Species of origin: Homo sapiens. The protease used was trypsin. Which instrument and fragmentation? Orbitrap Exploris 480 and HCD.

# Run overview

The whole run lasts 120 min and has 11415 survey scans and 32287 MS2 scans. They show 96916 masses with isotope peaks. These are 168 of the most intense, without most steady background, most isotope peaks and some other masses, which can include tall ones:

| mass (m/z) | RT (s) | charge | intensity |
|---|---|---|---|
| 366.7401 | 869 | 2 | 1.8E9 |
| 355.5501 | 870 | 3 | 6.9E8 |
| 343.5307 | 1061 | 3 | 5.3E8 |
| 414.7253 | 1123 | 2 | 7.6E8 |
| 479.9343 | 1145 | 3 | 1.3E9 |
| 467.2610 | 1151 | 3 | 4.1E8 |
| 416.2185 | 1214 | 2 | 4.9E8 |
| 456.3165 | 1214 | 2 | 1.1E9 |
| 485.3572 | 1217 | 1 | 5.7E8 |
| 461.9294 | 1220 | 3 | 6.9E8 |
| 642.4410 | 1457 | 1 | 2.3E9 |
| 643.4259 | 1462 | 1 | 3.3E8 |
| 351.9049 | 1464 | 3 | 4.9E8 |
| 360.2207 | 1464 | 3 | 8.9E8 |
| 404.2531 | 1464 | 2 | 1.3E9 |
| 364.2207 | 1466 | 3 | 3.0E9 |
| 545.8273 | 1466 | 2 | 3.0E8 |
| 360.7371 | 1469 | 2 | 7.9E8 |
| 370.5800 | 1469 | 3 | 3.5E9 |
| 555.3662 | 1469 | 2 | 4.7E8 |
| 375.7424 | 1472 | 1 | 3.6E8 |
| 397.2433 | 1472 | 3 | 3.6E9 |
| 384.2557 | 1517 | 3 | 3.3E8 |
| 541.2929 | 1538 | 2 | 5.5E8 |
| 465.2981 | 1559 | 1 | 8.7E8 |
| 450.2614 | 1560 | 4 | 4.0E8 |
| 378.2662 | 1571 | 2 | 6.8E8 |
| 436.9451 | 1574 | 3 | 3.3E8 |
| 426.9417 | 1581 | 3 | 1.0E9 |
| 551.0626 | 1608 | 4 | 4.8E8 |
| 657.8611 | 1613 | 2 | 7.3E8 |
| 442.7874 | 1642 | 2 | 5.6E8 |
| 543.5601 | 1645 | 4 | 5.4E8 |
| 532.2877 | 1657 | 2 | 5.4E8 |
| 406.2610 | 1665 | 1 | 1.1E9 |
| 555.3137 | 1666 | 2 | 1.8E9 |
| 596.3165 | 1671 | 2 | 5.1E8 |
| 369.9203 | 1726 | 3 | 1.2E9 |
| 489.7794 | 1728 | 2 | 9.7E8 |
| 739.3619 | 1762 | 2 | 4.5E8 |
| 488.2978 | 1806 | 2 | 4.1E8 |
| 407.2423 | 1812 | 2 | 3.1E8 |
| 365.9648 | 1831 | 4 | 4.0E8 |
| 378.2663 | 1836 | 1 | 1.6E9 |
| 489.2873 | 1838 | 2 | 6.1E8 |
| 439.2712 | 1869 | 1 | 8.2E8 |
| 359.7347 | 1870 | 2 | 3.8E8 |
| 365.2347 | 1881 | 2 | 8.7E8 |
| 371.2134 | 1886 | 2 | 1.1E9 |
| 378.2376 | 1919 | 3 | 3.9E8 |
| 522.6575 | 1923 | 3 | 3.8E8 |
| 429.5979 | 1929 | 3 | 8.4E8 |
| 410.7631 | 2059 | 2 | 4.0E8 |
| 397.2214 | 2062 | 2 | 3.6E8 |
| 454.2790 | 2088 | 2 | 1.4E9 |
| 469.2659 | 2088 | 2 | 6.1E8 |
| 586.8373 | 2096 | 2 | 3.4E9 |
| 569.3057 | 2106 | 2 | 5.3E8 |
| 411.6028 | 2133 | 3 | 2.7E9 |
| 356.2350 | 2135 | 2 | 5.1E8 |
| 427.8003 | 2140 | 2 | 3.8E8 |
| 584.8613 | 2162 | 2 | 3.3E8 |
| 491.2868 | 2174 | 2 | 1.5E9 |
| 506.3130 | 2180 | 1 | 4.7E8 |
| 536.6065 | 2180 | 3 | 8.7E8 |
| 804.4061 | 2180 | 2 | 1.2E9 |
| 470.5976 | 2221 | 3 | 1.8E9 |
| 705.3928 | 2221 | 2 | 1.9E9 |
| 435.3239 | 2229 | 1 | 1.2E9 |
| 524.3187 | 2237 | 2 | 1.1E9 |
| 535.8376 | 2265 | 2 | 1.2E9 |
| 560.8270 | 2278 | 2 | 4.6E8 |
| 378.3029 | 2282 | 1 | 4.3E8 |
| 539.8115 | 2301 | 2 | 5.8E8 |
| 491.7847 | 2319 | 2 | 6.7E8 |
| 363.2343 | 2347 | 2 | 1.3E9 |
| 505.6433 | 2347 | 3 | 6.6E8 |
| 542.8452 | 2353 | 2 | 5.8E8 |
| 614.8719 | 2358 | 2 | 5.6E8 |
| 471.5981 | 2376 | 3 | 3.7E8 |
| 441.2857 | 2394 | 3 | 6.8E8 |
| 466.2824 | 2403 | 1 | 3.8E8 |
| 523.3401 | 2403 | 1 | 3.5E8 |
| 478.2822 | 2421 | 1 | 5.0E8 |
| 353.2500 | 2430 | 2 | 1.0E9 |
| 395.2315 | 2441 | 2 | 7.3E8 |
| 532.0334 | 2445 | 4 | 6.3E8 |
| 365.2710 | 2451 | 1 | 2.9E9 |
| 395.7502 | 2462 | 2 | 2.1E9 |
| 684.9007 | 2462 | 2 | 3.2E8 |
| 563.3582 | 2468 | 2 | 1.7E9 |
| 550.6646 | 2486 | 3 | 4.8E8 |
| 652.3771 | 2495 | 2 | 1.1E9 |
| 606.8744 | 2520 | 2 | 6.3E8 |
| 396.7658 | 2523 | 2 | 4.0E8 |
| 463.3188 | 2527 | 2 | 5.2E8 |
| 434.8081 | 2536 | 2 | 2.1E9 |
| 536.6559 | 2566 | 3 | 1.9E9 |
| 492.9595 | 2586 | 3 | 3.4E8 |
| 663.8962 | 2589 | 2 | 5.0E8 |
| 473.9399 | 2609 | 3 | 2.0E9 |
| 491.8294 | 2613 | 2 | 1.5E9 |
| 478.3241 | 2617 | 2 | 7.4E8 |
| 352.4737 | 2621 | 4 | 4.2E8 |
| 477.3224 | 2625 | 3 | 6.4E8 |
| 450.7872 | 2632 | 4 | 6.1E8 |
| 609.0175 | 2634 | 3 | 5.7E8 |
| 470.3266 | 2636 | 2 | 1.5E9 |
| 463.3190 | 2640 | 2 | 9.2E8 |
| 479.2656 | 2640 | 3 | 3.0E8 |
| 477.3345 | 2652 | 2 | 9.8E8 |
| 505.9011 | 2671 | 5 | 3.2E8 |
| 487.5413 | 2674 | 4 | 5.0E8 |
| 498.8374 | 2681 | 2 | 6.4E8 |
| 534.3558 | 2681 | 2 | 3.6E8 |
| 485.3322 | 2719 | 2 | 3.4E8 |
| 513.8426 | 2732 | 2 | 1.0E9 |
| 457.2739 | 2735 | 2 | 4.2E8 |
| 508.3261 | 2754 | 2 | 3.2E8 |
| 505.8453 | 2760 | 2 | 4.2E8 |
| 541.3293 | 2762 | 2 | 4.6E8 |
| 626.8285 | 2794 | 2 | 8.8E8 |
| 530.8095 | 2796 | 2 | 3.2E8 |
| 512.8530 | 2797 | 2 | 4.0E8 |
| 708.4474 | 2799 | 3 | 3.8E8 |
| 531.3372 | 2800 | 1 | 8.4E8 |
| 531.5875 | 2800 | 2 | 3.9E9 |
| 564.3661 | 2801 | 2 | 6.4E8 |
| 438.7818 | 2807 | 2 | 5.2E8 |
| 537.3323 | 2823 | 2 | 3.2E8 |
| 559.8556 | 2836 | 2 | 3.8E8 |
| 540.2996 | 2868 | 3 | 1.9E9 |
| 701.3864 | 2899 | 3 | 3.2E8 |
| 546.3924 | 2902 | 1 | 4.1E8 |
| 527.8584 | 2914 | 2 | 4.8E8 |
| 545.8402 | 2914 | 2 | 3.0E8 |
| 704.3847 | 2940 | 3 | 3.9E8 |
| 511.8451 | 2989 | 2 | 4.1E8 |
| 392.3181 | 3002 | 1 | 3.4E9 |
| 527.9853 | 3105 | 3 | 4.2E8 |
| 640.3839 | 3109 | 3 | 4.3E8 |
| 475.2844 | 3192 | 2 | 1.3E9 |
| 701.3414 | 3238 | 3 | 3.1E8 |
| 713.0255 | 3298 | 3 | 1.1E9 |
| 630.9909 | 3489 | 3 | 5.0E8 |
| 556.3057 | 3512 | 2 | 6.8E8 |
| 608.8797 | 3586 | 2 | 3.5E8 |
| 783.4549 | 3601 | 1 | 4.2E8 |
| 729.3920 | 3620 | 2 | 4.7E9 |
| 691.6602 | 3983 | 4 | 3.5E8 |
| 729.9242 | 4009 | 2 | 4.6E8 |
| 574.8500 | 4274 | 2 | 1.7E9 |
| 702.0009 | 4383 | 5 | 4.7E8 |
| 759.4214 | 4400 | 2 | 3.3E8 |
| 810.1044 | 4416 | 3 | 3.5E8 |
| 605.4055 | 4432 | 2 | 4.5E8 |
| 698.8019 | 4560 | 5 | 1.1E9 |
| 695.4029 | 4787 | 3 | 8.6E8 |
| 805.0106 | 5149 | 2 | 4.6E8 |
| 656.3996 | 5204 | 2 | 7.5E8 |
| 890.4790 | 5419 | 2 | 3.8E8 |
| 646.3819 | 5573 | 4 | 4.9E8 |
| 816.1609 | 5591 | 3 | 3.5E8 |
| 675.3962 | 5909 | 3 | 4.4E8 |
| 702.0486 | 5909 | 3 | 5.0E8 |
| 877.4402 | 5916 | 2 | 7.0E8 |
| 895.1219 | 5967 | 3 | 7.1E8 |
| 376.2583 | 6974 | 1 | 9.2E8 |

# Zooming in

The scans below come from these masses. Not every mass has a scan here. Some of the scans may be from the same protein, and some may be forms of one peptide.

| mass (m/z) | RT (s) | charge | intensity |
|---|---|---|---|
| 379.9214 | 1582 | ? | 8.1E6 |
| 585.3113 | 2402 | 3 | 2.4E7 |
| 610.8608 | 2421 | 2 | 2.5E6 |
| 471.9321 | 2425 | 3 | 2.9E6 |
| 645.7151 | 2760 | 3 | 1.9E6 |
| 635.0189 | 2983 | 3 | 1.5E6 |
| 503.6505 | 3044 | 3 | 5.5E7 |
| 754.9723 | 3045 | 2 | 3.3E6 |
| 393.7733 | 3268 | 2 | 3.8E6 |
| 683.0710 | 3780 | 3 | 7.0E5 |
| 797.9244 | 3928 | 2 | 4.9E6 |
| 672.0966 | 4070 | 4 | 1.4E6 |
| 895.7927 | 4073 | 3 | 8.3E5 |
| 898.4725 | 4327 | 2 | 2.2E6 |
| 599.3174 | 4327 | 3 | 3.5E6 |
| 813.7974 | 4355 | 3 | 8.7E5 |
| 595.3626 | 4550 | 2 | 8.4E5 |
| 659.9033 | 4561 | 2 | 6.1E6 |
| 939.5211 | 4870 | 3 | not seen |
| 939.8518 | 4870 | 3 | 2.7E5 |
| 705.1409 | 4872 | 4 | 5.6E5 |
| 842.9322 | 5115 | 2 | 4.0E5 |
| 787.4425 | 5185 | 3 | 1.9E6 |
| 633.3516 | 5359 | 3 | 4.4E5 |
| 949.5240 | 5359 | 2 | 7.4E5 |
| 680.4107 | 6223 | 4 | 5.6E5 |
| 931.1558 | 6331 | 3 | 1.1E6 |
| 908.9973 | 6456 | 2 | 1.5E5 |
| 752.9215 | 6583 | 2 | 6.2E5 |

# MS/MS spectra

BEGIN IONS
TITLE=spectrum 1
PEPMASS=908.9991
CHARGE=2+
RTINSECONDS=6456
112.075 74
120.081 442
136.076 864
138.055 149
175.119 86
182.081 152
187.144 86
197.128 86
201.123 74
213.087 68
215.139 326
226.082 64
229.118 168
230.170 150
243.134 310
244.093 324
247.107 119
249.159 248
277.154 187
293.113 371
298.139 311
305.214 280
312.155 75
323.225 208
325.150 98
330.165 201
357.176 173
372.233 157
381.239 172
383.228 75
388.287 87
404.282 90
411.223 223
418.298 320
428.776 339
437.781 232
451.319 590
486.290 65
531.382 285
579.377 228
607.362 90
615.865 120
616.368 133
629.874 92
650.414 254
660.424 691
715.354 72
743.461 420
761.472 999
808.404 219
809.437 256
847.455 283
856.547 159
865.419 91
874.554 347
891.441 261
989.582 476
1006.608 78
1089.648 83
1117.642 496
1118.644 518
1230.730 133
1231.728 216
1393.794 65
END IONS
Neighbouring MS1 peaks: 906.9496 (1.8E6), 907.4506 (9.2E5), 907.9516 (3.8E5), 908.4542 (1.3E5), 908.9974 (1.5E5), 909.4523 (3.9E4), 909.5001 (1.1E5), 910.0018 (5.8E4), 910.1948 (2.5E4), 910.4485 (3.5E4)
ID: (+304.21)-LLETIDQLYLEY
Estimated confidence: 99%
From: Alpha-actinin-1 (ACTN1, P12814)
Peak identities: immonium Y 136.076 | y1 182.081 | y2-H2O 293.113 | tag ion 305.214 | int. TID-H2O 312.155 | int. TID 330.165 | int. IDQ 357.176 | b1 418.298 | b2 531.382 | b3 660.424 | b4-H2O 743.461 | b4 761.472 | b5-H2O 856.547 | b5 874.554 | b6 989.582 | a7 1089.648 | b7 1117.642 | b7 isotope 1118.644 | b8 1230.730 | b9 1393.794

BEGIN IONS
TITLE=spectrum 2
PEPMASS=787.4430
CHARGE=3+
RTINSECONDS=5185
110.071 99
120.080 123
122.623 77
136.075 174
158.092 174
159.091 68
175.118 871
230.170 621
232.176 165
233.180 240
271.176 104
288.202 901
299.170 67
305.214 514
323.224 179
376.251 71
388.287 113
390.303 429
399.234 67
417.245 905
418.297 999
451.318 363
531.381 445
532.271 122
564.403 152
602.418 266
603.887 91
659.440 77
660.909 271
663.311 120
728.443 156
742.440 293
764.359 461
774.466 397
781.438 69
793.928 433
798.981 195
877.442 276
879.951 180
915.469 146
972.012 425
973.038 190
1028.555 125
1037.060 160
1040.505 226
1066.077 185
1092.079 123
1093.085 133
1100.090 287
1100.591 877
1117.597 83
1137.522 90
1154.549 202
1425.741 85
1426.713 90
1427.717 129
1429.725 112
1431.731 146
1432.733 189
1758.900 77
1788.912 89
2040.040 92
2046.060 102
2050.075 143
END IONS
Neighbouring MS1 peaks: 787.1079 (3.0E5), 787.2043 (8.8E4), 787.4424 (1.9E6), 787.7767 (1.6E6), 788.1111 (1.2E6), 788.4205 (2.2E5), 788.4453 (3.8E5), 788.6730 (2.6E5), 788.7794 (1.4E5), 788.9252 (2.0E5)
ID: (+304.21)-ILAGDK(+304.21)NYITMDELR
Estimated confidence: 99%
From: Alpha-actinin-1 (ACTN1, P12814)
Peak identities: immonium Y 136.075 | y1-NH3 158.092 | y1 175.118 | y2-NH3 271.176 | y2 288.202 | tag ion 305.214 | a1 390.303 | y3-H2O 399.234 | y3 417.245 | b1 418.297 | b2 531.381 | y4 532.271 | b3 602.418 | b6^2 603.887 | b4 659.440 | b7^2 660.909 | y5 663.311 | b8^2 742.440 | y6 764.359 | b5 774.466 | precursor-H2O^3 781.438 | y10^2 793.928 | b9^2 798.981 | y7 877.442 | y12^2 879.951 | y13^2 915.469 | y14^2 972.012 | b13-NH3^2 1028.555 | b13^2 1037.060 | y8 1040.505 | y9-NH3 1137.522 | y9 1154.549 | y12 1758.900

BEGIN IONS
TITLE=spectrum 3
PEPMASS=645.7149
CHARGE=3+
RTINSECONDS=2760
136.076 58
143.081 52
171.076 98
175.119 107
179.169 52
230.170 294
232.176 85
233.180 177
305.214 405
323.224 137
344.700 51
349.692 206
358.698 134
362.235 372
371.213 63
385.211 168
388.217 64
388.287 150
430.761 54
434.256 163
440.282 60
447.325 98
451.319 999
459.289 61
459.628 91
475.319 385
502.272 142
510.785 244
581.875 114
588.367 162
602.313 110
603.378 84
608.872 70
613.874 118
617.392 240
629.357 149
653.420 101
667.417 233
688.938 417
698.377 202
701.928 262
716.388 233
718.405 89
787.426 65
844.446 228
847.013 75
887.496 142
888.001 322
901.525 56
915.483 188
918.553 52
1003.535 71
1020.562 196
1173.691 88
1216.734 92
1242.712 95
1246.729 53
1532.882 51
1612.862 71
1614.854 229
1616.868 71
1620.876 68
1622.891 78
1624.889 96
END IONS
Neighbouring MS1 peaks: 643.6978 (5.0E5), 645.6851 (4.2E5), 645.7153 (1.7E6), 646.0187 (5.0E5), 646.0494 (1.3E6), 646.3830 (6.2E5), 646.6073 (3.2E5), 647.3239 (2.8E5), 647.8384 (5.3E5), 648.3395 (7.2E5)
ID: no reliable match

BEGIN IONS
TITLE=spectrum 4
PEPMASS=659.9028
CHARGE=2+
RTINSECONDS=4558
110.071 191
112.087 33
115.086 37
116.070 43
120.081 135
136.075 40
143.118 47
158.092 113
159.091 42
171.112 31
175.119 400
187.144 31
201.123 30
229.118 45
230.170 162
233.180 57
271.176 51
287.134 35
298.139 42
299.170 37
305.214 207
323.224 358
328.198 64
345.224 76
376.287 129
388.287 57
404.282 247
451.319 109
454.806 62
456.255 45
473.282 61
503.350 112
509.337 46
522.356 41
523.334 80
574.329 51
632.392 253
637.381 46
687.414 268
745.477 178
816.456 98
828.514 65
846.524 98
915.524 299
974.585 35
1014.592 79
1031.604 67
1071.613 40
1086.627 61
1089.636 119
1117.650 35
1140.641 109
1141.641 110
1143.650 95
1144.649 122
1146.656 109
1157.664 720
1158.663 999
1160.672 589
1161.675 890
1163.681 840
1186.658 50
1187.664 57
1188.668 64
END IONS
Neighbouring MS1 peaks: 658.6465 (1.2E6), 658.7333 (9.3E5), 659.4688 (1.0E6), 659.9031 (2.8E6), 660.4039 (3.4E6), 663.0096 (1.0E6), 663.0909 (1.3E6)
ID: (+304.21)-VVELTQGLR
Estimated confidence: 99%
From: C-type lectin domain family 11 member A (CLEC11A, Q9Y240)
Peak identities: immonium R-NH3 112.087 | y1-NH3 158.092 | y1 175.119 | y2-NH3 271.176 | int. TQG 287.134 | int. QGL 299.170 | tag ion 305.214 | y3-NH3 328.198 | y3 345.224 | a1 376.287 | b1 404.282 | y4-NH3 456.255 | y4 473.282 | b2 503.350 | y5 574.329 | b3 632.392 | y6 687.414 | b4 745.477 | y7 816.456 | b5-H2O 828.514 | b5 846.524 | y8 915.524 | b6 974.585 | b7 1031.604

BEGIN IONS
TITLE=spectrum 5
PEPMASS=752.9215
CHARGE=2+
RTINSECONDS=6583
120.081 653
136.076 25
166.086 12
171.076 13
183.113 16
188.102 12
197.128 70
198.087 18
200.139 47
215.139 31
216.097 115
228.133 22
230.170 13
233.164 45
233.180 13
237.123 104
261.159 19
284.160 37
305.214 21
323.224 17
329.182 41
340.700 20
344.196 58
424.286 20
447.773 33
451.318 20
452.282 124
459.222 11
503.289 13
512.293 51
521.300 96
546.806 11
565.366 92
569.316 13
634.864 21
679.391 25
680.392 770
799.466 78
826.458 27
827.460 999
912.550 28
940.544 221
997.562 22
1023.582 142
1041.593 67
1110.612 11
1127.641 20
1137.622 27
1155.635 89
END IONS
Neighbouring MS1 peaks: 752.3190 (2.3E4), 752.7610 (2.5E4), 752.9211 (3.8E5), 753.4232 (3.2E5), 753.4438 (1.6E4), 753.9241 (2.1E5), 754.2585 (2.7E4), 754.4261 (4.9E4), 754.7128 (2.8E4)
ID: (+304.21)-FLDFITNIFA
Estimated confidence: 99%
From: Phosphatidylinositol 5-phosphate 4-kinase type-2 gamma (PIP4K2C, Q8TBX8)
Peak identities: immonium F 120.081 | int. TN-CO 188.102 | int. IT-H2O 197.128 | int. TN-H2O 198.087 | int. NI-CO 200.139 | int. IT 215.139 | int. TN 216.097 | int. NI 228.133 | int. FI-CO 233.164 | y2 237.123 | int. FI 261.159 | tag ion 305.214 | int. ITN 329.182 | a1 424.286 | b1 452.282 | b2 565.366 | b3 680.392 | a4 799.466 | b4 827.460 | a5 912.550 | b5 940.544 | b6-H2O 1023.582 | b6 1041.593 | a7 1127.641 | b7-H2O 1137.622 | b7 1155.635

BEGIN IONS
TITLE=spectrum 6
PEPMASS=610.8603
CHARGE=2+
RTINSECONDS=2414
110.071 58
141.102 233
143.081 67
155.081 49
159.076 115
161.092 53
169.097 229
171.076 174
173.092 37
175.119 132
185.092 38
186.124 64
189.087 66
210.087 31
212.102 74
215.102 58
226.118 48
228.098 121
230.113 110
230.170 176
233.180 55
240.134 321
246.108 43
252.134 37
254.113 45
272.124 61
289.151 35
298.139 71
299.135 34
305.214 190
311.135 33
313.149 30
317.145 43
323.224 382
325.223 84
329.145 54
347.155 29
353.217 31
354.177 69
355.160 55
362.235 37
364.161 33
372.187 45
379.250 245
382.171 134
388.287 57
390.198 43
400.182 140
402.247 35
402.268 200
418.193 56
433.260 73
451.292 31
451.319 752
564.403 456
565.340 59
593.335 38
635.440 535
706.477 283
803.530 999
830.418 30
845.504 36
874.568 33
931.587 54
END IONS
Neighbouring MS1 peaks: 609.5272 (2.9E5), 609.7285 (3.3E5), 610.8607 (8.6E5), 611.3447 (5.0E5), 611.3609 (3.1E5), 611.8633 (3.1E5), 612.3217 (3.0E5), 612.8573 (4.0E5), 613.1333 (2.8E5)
ID: TSTGAPAAIK(+304.21)
Estimated confidence: 99%
From: Macrophage-capping protein (CAPG, P40121)
Peak identities: int. AP-CO 141.102 | int. AA 143.081 | int. TG 159.076 | a2 161.092 | int. AP 169.097 | b2-H2O 171.076 | b2 189.087 | int. TGA-H2O 212.102 | int. GAP 226.118 | int. STG-H2O 228.098 | int. TGA 230.113 | int. APA 240.134 | int. STG 246.108 | b3-H2O 272.124 | tag ion 305.214 | int. STGA 317.145 | b4-H2O 329.145 | b4 347.155 | int. PAAI 353.217 | a5 390.198 | b5-H2O 400.182 | y5^2 402.268 | b5 418.193 | y1 451.319 | y2 564.403 | y3 635.440 | y4 706.477 | y5 803.530 | y6 874.568 | y7 931.587

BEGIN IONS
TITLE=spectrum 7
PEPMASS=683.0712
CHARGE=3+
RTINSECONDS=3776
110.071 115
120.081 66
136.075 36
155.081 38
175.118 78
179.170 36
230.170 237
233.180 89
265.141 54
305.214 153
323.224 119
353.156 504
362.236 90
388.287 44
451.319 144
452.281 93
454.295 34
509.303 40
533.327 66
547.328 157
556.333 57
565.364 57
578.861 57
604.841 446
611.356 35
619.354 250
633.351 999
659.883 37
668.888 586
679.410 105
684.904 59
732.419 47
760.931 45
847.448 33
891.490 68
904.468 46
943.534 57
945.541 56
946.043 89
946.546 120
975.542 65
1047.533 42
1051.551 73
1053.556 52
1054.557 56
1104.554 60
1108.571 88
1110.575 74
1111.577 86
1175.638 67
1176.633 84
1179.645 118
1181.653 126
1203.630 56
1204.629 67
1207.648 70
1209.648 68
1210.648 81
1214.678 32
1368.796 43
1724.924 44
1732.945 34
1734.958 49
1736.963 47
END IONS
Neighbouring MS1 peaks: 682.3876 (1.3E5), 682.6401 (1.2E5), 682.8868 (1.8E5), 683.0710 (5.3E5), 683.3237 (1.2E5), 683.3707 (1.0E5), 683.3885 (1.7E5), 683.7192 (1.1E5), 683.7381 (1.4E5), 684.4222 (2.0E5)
ID: (+304.21)-FLNPDGSEK(+304.21)K(+304.21)
Estimated confidence: 90%
From: Prostacyclin synthase (PTGIS, Q16647)
Peak identities: immonium F 120.081 | tag ion 305.214 | y1 451.319 | b1 452.281 | b2 565.364 | y5^2 578.861 | b3 679.410 | y7^2 684.904 | b5 891.490 | y7 1368.796

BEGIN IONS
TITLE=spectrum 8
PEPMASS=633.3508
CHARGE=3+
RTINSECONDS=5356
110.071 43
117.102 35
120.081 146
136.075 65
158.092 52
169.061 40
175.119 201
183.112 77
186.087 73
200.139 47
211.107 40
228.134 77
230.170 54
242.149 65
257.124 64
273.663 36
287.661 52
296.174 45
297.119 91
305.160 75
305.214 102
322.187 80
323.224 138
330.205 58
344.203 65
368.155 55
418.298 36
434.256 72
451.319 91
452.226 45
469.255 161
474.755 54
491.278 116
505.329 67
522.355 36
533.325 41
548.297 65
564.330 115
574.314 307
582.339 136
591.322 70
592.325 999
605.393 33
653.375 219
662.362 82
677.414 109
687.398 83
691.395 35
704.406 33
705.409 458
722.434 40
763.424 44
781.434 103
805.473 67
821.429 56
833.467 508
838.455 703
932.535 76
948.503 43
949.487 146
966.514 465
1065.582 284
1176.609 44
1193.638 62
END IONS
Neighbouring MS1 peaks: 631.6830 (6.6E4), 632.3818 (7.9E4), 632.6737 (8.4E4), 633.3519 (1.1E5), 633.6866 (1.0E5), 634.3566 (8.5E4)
ID: (+304.21)-EGTIQVQGQALFFR
Estimated confidence: 99%
From: Putative protein-lysine deacylase ABHD14B (ABHD14B, Q96IU4)
Peak identities: immonium F 120.081 | y1-NH3 158.092 | y1 175.119 | int. QG 186.087 | int. QV-CO 200.139 | int. QV 228.134 | int. IQ 242.149 | int. GQA 257.124 | y2-NH3 305.160 | tag ion 305.214 | y2 322.187 | b1 434.256 | y3-NH3 452.226 | y3 469.255 | b2 491.278 | a3 564.330 | b3-H2O 574.314 | y4 582.339 | b3 592.325 | y5 653.375 | a4 677.414 | b4-H2O 687.398 | b4 705.409 | y6 781.434 | a5 805.473 | y7-NH3 821.429 | b5 833.467 | y7 838.455 | b6 932.535 | y8-NH3 949.487 | y8 966.514 | y9 1065.582 | y10-NH3 1176.609 | y10 1193.638

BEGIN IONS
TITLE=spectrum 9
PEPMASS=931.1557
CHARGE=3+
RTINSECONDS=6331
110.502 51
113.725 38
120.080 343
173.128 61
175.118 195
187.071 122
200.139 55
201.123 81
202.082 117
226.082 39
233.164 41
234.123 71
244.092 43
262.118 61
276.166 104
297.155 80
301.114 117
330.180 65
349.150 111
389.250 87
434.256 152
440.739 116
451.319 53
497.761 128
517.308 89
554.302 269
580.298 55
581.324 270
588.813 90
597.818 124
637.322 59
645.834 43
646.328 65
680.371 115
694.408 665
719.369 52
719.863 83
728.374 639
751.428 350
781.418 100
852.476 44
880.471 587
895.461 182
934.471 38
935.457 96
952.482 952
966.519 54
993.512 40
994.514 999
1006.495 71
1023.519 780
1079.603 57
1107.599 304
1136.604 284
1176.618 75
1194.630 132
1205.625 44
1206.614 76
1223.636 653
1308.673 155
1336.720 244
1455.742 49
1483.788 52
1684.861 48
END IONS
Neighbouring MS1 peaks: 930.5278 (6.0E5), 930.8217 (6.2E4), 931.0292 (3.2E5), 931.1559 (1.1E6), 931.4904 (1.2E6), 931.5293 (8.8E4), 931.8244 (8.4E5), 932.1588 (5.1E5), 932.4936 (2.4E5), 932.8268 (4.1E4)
ID: (+304.21)-EFLGENISNFLSLAGNTYQLTR
Estimated confidence: 99%
From: Apolipoprotein L1 (APOL1, O14791)
Peak identities: immonium F 120.080 | int. IS-CO 173.128 | y1 175.118 | int. GE 187.071 | int. IS 201.123 | int. SN 202.082 | int. EN-H2O 226.082 | int. NF-CO 234.123 | int. EN 244.092 | int. NF 262.118 | y2 276.166 | int. GEN 301.114 | int. SNF 349.150 | y3 389.250 | b1 434.256 | y4 517.308 | b2 581.324 | y5 680.371 | b3 694.408 | b4 751.428 | y6 781.418 | a5 852.476 | b5 880.471 | y7 895.461 | y8-H2O 934.471 | y8-NH3 935.457 | y8 952.482 | a6 966.519 | b6 994.514 | y9-NH3 1006.495 | y9 1023.519 | a7 1079.603 | b7 1107.599 | y10 1136.604 | b8-H2O 1176.618 | b8 1194.630 | y11-H2O 1205.625 | y11-NH3 1206.614 | y11 1223.636 | b9 1308.673 | y12 1336.720 | b10 1455.742 | y13 1483.788 | y15 1684.861

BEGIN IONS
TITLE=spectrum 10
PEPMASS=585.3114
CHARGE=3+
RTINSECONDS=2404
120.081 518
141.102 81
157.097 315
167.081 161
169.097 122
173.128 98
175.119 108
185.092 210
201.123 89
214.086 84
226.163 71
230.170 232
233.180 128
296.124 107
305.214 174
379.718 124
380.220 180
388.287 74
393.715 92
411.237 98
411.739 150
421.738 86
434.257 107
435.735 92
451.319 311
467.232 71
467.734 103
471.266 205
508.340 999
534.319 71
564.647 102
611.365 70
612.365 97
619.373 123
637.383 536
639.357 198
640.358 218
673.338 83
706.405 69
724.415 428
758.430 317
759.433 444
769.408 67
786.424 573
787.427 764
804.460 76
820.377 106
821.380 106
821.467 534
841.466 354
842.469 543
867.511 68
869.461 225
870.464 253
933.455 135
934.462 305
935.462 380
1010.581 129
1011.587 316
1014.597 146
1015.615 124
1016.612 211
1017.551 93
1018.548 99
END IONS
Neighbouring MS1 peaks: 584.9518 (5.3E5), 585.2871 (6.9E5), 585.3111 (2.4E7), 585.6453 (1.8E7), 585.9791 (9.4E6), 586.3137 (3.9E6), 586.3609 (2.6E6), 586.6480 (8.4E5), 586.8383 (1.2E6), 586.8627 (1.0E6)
ID: LSNRPAFM(+15.99)PSEGK(+304.21)
Estimated confidence: 80%
Lower-ranked matches: ISNRPAFM(+15.99)PSEGK(+304.21), 15%
Leucine and isoleucine cannot be told apart here.
From: Alpha-actinin-4 (ACTN4, O43707) (or a close relative)
Peak identities, taking the likeliest candidate: immonium F 120.081 | a2 173.128 | b2 201.123 | y1^2 226.163 | tag ion 305.214 | b7^2 393.715 | y5^2 411.237 | y1 451.319 | b8^2 467.232 | b4 471.266 | y2 508.340 | a6 611.365 | y3-H2O 619.373 | y3 637.383 | b6 639.357 | y4-H2O 706.405 | y4 724.415 | a7 758.430 | b7 786.424 | y5 821.467 | b8-CH4SO 869.461 | b8 933.455

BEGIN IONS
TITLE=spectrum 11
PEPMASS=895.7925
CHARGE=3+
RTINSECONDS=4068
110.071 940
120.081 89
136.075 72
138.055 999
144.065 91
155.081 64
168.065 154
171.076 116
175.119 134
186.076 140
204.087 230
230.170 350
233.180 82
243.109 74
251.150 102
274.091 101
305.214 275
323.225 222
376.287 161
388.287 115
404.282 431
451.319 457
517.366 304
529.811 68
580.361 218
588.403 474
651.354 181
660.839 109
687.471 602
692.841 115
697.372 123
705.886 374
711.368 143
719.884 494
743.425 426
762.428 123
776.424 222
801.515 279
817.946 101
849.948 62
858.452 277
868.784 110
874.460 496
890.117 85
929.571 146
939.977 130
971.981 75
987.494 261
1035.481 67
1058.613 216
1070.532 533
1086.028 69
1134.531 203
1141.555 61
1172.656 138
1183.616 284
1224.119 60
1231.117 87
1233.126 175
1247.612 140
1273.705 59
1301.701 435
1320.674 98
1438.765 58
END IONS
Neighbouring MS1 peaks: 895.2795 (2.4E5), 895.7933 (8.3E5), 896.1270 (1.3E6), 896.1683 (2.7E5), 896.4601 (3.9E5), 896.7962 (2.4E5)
ID: (+304.21)-VLAVNQENEHLM(+15.99)EDYEK(+304.21)
Estimated confidence: 99%
From: Alpha-actinin-4 (ACTN4, O43707)
Peak identities: immonium H 110.071 | immonium Y 136.075 | int. NQ 243.109 | int. HL 251.150 | tag ion 305.214 | a1 376.287 | b1 404.282 | y1 451.319 | b2 517.366 | y2 580.361 | b3 588.403 | y8-CH4SO^2 660.839 | b4 687.471 | y8^2 692.841 | b10-NH3^2 711.368 | b10^2 719.884 | y3 743.425 | b11^2 776.424 | b5 801.515 | b12^2 849.948 | y4 858.452 | precursor-CH4SO^3 874.460 | precursor-NH3^3 890.117 | b6 929.571 | b14^2 971.981 | y5 987.494 | b7 1058.613 | y6-CH4SO 1070.532 | y6 1134.531 | y16^2 1141.555 | b8 1172.656 | y7-CH4SO 1183.616 | y7 1247.612 | a9 1273.705 | b9 1301.701 | y8-CH4SO 1320.674 | b10 1438.765

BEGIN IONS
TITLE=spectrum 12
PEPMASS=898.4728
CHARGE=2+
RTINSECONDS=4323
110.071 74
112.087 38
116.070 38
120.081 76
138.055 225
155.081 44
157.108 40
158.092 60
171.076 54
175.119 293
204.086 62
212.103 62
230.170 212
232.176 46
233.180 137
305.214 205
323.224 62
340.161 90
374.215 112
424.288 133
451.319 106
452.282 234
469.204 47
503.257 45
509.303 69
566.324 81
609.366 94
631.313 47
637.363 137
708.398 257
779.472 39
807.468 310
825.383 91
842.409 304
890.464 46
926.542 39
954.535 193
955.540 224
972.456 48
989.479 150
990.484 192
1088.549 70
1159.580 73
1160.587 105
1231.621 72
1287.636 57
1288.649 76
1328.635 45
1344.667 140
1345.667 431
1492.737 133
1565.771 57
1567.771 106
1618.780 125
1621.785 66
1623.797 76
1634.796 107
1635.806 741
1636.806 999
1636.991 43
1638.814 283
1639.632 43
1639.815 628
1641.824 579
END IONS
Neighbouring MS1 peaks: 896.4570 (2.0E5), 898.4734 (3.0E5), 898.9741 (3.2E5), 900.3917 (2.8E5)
ID: (+304.21)-FGGAAVFPNQEQAR
Estimated confidence: 99%
From: Thymidine phosphorylase (TYMP, P19971)
Peak identities: immonium R-NH3 112.087 | immonium F 120.081 | y1-H2O 157.108 | y1-NH3 158.092 | y1 175.119 | tag ion 305.214 | int. PNQ 340.161 | y3 374.215 | a1 424.288 | b1 452.282 | int. PNQE 469.204 | y4 503.257 | b2 509.303 | b3 566.324 | a4 609.366 | y5 631.313 | b4 637.363 | b5 708.398 | a6 779.472 | b6 807.468 | y7-NH3 825.383 | y7 842.409 | a7 926.542 | b7 954.535 | b7 isotope 955.540 | y8-NH3 972.456 | y8 989.479 | y9 1088.549 | y10 1159.580 | y12 1287.636 | y12 isotope 1288.649 | y13 1344.667

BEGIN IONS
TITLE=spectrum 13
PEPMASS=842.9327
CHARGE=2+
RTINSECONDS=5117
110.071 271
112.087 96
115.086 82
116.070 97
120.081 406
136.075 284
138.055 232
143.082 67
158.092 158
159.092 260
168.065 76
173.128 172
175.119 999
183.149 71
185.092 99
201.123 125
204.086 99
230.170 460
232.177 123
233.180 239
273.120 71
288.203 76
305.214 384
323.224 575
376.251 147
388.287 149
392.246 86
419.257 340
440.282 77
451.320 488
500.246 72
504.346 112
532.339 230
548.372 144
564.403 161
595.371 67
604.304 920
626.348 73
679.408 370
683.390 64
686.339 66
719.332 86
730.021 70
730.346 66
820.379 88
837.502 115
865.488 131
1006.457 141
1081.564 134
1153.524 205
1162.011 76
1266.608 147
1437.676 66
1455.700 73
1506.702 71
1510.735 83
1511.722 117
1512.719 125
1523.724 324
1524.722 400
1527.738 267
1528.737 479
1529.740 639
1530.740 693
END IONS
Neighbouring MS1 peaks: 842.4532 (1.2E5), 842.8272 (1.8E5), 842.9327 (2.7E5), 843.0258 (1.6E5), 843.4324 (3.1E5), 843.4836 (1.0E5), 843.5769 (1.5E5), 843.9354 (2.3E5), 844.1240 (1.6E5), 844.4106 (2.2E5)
ID: (+304.21)-NIFWTDSNLDR
Estimated confidence: 99%
From: Nidogen-1 (NID1, P14543)
Peak identities: immonium R-NH3 112.087 | immonium F 120.081 | y1-NH3 158.092 | immonium W 159.092 | y1 175.119 | y2-NH3 273.120 | tag ion 305.214 | b1 419.257 | y4-NH3 500.246 | a2 504.346 | b2 532.339 | y5 604.304 | b3 679.408 | y6 719.332 | y7 820.379 | b4 865.488 | y8 1006.457 | b6 1081.564 | y9 1153.524 | y10 1266.608 | b10 1510.735

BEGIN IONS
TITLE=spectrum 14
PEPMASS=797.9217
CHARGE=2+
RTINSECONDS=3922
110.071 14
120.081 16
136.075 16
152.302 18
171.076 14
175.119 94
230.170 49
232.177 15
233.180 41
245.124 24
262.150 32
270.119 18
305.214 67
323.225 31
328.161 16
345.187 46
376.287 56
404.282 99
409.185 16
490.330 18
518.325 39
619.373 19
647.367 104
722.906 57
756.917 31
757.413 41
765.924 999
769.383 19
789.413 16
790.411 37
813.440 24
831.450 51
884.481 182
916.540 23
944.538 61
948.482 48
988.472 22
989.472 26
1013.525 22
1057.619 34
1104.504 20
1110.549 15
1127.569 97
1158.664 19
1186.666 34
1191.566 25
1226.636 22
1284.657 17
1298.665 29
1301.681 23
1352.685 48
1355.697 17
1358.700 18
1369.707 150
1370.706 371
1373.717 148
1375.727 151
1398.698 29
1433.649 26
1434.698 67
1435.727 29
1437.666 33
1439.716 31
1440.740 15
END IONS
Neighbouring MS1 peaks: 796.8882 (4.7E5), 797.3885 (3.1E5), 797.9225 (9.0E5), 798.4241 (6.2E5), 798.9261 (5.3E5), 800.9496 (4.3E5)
ID: (+304.21)-VNEPSILEM(+15.99)SR
Estimated confidence: 99%
From: Apolipoprotein L1 (APOL1, O14791)
Peak identities: y1 175.119 | y2-NH3 245.124 | y2 262.150 | tag ion 305.214 | y3-CH4SO 345.187 | a1 376.287 | b1 404.282 | y3 409.185 | a2 490.330 | b2 518.325 | a3 619.373 | b3 647.367 | precursor-CH4SO^2 765.924 | precursor-NH3^2 789.413 | b5-H2O 813.440 | b5 831.450 | y8-CH4SO 884.481 | a6 916.540 | b6 944.538 | y8 948.482 | y9-CH4SO 1013.525 | b7 1057.619 | y10-CH4SO 1127.569 | a8 1158.664 | b8 1186.666 | y10 1191.566

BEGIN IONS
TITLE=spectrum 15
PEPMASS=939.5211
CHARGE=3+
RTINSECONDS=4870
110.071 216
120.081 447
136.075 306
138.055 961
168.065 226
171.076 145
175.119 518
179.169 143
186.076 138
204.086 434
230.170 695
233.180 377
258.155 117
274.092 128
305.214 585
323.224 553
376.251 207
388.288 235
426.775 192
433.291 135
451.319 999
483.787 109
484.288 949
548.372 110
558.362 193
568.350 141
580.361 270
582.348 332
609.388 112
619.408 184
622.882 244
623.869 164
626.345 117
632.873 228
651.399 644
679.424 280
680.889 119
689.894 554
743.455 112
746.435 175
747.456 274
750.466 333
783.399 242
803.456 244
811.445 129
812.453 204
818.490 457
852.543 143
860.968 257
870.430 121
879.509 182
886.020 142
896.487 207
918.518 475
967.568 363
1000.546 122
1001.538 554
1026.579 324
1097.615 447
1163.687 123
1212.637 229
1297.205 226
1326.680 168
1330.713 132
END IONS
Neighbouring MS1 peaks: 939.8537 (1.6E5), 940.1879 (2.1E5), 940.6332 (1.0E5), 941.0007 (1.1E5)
ID: (+304.21)-K(+304.21)DDPVTNLNNAFEVAEK(+304.21)
Estimated confidence: 99%
From: Alpha-actinin-4 (ACTN4, O43707)
Peak identities: immonium F 120.081 | tag ion 305.214 | b2^2 426.775 | y1 451.319 | b3^2 484.288 | y2 580.361 | b5^2 582.348 | b6-H2O^2 623.869 | b6^2 632.873 | y3 651.399 | b7-H2O^2 680.889 | b7^2 689.894 | b8^2 746.435 | y4 750.466 | b9^2 803.456 | b2 852.543 | y5 879.509 | b3 967.568 | y6 1026.579 | y7 1097.615 | b5 1163.687

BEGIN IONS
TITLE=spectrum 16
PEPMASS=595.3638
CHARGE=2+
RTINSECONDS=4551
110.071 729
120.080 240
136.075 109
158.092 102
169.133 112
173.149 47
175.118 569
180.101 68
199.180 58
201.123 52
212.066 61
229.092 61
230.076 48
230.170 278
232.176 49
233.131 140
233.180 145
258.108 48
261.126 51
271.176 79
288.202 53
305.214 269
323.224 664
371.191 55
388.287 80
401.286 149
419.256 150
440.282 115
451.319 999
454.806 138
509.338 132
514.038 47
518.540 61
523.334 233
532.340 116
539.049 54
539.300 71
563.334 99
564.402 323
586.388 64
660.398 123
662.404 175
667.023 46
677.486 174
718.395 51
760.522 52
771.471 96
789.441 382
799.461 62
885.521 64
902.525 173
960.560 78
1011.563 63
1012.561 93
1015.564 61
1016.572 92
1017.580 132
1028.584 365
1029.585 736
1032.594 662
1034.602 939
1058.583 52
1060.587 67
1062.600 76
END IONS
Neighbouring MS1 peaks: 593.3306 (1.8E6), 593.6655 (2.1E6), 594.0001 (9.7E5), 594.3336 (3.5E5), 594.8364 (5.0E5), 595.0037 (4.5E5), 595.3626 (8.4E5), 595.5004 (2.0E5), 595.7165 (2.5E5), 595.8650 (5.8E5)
ID: (+304.21)-NIQELLR
Estimated confidence: 45%
Lower-ranked matches: (+304.21)-NIQELIR, 45%
Leucine and isoleucine cannot be told apart here.
From: Acrosin-binding protein (ACRBP, Q8NEB7) (or a close relative)
Peak identities, taking the likeliest candidate: y1-NH3 158.092 | y1 175.118 | y2-NH3 271.176 | y2 288.202 | tag ion 305.214 | y3 401.286 | b1 419.256 | b2 532.340 | b3 660.398 | y6 771.471 | b4 789.441 | b5 902.525

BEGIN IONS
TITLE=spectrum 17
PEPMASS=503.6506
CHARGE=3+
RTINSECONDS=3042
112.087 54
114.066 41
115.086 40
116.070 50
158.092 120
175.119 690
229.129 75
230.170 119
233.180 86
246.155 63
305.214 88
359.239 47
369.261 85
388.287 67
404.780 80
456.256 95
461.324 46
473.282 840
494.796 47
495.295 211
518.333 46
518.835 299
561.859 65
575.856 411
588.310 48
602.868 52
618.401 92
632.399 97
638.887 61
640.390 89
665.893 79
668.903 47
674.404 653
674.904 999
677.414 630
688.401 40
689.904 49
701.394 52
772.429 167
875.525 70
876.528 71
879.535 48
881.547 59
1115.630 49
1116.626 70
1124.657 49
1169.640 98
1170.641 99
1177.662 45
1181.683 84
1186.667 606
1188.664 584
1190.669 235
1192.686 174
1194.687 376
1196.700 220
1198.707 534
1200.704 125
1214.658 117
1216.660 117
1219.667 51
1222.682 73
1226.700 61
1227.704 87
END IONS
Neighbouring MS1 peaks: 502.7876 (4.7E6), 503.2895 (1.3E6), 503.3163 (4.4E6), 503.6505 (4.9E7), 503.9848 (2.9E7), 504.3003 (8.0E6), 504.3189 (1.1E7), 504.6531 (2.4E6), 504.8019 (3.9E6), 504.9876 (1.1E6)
ID: (+304.21)-K(+304.21)ALDNLAR
Estimated confidence: 99%
From: Apolipoprotein L1 (APOL1, O14791)
Peak identities: immonium R-NH3 112.087 | y1-NH3 158.092 | y1 175.119 | y2-NH3 229.129 | y2 246.155 | tag ion 305.214 | y3 359.239 | b1^2 369.261 | b2^2 404.780 | y4-NH3 456.256 | b3^2 461.324 | y4 473.282 | b4^2 518.835 | b5^2 575.856 | y5 588.310 | b6^2 632.399 | y6 701.394 | y7 772.429

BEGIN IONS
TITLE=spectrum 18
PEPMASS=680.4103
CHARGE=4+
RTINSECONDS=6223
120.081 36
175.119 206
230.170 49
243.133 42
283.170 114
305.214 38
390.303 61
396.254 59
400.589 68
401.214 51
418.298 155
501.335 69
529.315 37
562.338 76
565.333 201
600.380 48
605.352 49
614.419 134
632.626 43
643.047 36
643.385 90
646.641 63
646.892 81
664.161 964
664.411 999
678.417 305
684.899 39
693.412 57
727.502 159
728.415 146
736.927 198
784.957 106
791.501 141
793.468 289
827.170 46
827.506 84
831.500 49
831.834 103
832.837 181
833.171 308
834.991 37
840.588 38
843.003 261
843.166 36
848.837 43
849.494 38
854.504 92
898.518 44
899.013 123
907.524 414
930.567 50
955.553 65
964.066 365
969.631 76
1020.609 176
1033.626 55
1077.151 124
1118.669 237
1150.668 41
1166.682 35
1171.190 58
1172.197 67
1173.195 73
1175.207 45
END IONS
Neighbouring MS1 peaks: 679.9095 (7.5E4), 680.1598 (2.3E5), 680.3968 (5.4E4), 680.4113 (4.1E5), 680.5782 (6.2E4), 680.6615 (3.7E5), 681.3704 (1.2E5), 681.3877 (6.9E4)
ID: (+304.21)-LM(+15.99)LLLEVISGERLPK(+304.21)PER isolated at M+1
Estimated confidence: 99%
From: Alpha-actinin-4 (ACTN4, O43707)
Peak identities: y1 175.119 | int. LE 243.133 | tag ion 305.214 | a1 390.303 | y7^3 400.589 | y3 401.214 | b1 418.298 | b2-CH4SO 501.335 | y11^3 529.315 | y12^3 562.338 | b2 565.333 | y7^2 600.380 | y13^3 605.352 | b3-CH4SO 614.419 | y14^3 643.047 | y14^3 isotope 643.385 | precursor-CH4SO^4 664.161 | precursor-CH4SO^4 isotope 664.411 | b3 678.417 | y9-NH3^2 684.899 | y9^2 693.412 | b4-CH4SO 727.502 | y10-NH3^2 728.415 | y10^2 736.927 | y11-NH3^2 784.957 | b4 791.501 | y11^2 793.468 | b5-CH4SO 840.588 | y12^2 843.003 | y13-H2O^2 898.518 | y13-NH3^2 899.013 | y13^2 907.524 | y5 930.567 | y14-NH3^2 955.553 | y14^2 964.066 | b6-CH4SO 969.631 | y15^2 1020.609 | b6 1033.626 | y16^2 1077.151 | y17-CH4SO^2 1118.669 | y17^2 1150.668

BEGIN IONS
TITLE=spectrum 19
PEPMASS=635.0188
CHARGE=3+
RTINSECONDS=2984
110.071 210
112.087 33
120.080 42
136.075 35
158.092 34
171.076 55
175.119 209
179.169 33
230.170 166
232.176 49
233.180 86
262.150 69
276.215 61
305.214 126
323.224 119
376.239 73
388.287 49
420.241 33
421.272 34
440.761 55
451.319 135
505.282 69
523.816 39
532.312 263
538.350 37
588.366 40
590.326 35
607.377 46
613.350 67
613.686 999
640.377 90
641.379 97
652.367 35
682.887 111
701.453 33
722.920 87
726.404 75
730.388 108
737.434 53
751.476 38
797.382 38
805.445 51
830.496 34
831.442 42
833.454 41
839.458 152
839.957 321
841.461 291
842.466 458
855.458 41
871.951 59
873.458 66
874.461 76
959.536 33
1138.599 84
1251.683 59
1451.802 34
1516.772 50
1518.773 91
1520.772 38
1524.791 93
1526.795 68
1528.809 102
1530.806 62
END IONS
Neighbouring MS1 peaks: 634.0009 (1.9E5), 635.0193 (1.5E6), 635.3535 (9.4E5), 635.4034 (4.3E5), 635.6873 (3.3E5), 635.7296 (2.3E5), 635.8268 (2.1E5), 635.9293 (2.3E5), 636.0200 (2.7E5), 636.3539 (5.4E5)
ID: (+304.21)-M(+15.99)SLIEEEGSK(+304.21)R
Estimated confidence: 90%
From: Glycogen phosphorylase, liver form (PYGL, P06737)
Peak identities: immonium R-NH3 112.087 | y1-NH3 158.092 | y1 175.119 | tag ion 305.214 | y4^2 376.239 | y5^2 440.761 | y6^2 505.282 | b3-CH4SO 588.366 | precursor-CH4SO^3 613.686 | b3 652.367 | y9^2 682.887 | b4-CH4SO 701.453 | y10^2 726.404 | y4 751.476 | b5-CH4SO 830.496 | b6-CH4SO 959.536 | y7 1138.599 | y8 1251.683 | y10 1451.802

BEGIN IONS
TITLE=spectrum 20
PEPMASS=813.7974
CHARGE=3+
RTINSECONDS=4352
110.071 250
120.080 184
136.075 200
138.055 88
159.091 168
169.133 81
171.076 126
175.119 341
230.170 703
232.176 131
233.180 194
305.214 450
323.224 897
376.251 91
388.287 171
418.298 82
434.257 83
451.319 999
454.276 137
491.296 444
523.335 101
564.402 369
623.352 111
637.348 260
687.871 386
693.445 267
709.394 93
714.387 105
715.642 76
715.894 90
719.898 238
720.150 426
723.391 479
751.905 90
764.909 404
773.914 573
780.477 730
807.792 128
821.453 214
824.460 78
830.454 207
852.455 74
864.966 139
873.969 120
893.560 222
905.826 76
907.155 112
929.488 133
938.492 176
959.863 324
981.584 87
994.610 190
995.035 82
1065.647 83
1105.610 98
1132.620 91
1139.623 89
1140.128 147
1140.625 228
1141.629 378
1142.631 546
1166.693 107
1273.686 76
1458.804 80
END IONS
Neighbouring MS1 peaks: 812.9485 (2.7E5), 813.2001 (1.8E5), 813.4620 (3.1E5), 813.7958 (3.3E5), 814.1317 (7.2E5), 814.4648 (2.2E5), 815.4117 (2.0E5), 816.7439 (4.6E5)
ID: (+304.21)-Q(+0.98)K(+304.21)DYETATLSEIK(+304.21)
Estimated confidence: 99%
From: Alpha-actinin-1 (ACTN1, P12814)
Peak identities: immonium Y 136.075 | tag ion 305.214 | b1 434.257 | y1 451.319 | b3^2 491.296 | y2 564.402 | b5^2 637.348 | b6^2 687.871 | y3 693.445 | b7-H2O^2 714.387 | b7^2 723.391 | b8-H2O^2 764.909 | b8^2 773.914 | y4 780.477 | precursor-H2O^3 807.792 | b9-H2O^2 821.453 | b9^2 830.454 | b10-H2O^2 864.966 | b10^2 873.969 | y5 893.560 | b11-H2O^2 929.488 | b11^2 938.492 | b3 981.584 | y6 994.610 | b12^2 995.035 | y7 1065.647 | y8 1166.693 | b5 1273.686 | y10 1458.804

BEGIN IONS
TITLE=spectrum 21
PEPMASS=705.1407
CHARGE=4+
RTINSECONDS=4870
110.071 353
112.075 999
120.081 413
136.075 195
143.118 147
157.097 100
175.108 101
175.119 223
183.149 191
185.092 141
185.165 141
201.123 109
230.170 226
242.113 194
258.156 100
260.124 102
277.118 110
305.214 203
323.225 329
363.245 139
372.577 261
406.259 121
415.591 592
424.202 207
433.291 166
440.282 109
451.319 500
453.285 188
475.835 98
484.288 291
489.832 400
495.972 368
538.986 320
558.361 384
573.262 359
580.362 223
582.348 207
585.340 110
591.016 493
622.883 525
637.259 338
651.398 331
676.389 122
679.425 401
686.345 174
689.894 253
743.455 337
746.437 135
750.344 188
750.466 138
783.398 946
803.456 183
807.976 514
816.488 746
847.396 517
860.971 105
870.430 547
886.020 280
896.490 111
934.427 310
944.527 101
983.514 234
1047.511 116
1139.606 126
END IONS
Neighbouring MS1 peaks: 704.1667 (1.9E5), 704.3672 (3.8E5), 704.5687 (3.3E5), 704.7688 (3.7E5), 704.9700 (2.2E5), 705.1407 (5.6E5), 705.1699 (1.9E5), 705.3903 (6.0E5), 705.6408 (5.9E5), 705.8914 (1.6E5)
Compared with scan 15, this peptide measures about 0.99 Da heavier. Recurring here: that scan's b5^2, b7^2, b8^2, b9^2, y1, y2, y3 and y4.
ID: (+304.21)-K(+304.21)DDPVTNLNN(+0.98)AFEVAEK(+304.21)
Estimated confidence: 90%
Lower-ranked matches: (+304.21)-K(+304.21)DDPVTNLN(+0.98)NAFEVAEK(+304.21), 5%
The peaks do not settle the modification site.
From: Alpha-actinin-4 (ACTN4, O43707)
Peak identities, taking the likeliest candidate: immonium F 120.081 | tag ion 305.214 | y1 451.319 | b3^2 484.288 | y2 580.362 | b5^2 582.348 | y3 651.398 | b7^2 689.894 | b8^2 746.437 | y4 750.466 | b9^2 803.456 | b10^2 860.971 | b11^2 896.490 | y15^2 983.514

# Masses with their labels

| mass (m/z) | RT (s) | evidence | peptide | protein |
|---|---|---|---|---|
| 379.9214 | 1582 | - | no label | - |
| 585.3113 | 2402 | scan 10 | LSNRPAFM(+15.99)PSEGK(+304.21) (I or L uncertain) | ACTN4 (or a close relative) |
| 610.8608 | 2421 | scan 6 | TSTGAPAAIK(+304.21) | CAPG |
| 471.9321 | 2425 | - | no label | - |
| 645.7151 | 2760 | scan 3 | no label | - |
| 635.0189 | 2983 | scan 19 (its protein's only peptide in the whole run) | (+304.21)-M(+15.99)SLIEEEGSK(+304.21)R | PYGL (rests on one peptide) |
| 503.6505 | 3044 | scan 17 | (+304.21)-K(+304.21)ALDNLAR | APOL1 |
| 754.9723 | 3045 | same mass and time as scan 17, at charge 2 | (+304.21)-K(+304.21)ALDNLAR | APOL1 |
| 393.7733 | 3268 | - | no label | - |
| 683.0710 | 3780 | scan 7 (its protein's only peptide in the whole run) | (+304.21)-FLNPDGSEK(+304.21)K(+304.21) | PTGIS (rests on one peptide) |
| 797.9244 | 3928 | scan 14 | (+304.21)-VNEPSILEM(+15.99)SR | APOL1 |
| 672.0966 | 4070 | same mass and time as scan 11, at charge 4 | (+304.21)-VLAVNQENEHLM(+15.99)EDYEK(+304.21) | ACTN4 |
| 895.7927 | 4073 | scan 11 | (+304.21)-VLAVNQENEHLM(+15.99)EDYEK(+304.21) | ACTN4 |
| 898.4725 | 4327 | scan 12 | (+304.21)-FGGAAVFPNQEQAR | TYMP |
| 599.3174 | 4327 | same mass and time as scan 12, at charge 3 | (+304.21)-FGGAAVFPNQEQAR | TYMP |
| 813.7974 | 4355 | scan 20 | (+304.21)-Q(+0.98)K(+304.21)DYETATLSEIK(+304.21) | ACTN1 |
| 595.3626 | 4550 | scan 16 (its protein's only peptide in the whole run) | (+304.21)-NIQELLR (I or L uncertain) | ACRBP (or a close relative) (rests on one peptide) |
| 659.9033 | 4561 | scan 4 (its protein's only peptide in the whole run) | (+304.21)-VVELTQGLR | CLEC11A (rests on one peptide) |
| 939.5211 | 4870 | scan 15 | (+304.21)-K(+304.21)DDPVTNLNNAFEVAEK(+304.21) | ACTN4 |
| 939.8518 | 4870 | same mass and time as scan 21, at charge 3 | (+304.21)-K(+304.21)DDPVTNLNN(+0.98)AFEVAEK(+304.21) (site uncertain) | ACTN4 |
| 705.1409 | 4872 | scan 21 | (+304.21)-K(+304.21)DDPVTNLNN(+0.98)AFEVAEK(+304.21) (site uncertain) | ACTN4 |
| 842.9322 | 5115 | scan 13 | (+304.21)-NIFWTDSNLDR | NID1 |
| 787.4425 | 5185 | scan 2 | (+304.21)-ILAGDK(+304.21)NYITMDELR | ACTN1 |
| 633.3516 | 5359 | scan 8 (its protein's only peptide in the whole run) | (+304.21)-EGTIQVQGQALFFR | ABHD14B (rests on one peptide) |
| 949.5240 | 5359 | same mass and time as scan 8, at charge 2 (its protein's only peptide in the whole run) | (+304.21)-EGTIQVQGQALFFR | ABHD14B (rests on one peptide) |
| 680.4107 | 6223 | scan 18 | (+304.21)-LM(+15.99)LLLEVISGERLPK(+304.21)PER isolated at M+1 | ACTN4 |
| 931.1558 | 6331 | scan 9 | (+304.21)-EFLGENISNFLSLAGNTYQLTR | APOL1 |
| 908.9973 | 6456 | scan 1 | (+304.21)-LLETIDQLYLEY | ACTN1 |
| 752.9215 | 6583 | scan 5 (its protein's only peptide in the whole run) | (+304.21)-FLDFITNIFA | PIP4K2C (rests on one peptide) |

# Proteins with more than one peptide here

- Scans 1, 2 and 20: 3 peptides of Alpha-actinin-1 (ACTN1, P12814). These scans cover residues 419-431, 503-514 and 835-849 of its 892 residues.
- Scans 9, 14 and 17: 3 peptides of Apolipoprotein L1 (APOL1, O14791). These scans cover residues 113-120, 256-277 and 321-331 of its 398 residues.
- Scans 10, 11, 15, 18 and 21: 4 peptides of Alpha-actinin-4 (ACTN4, O43707). These scans cover residues 84-101, 217-233, 284-300 and 366-378 of its 911 residues. 1 of the peptides could also come from a close relative.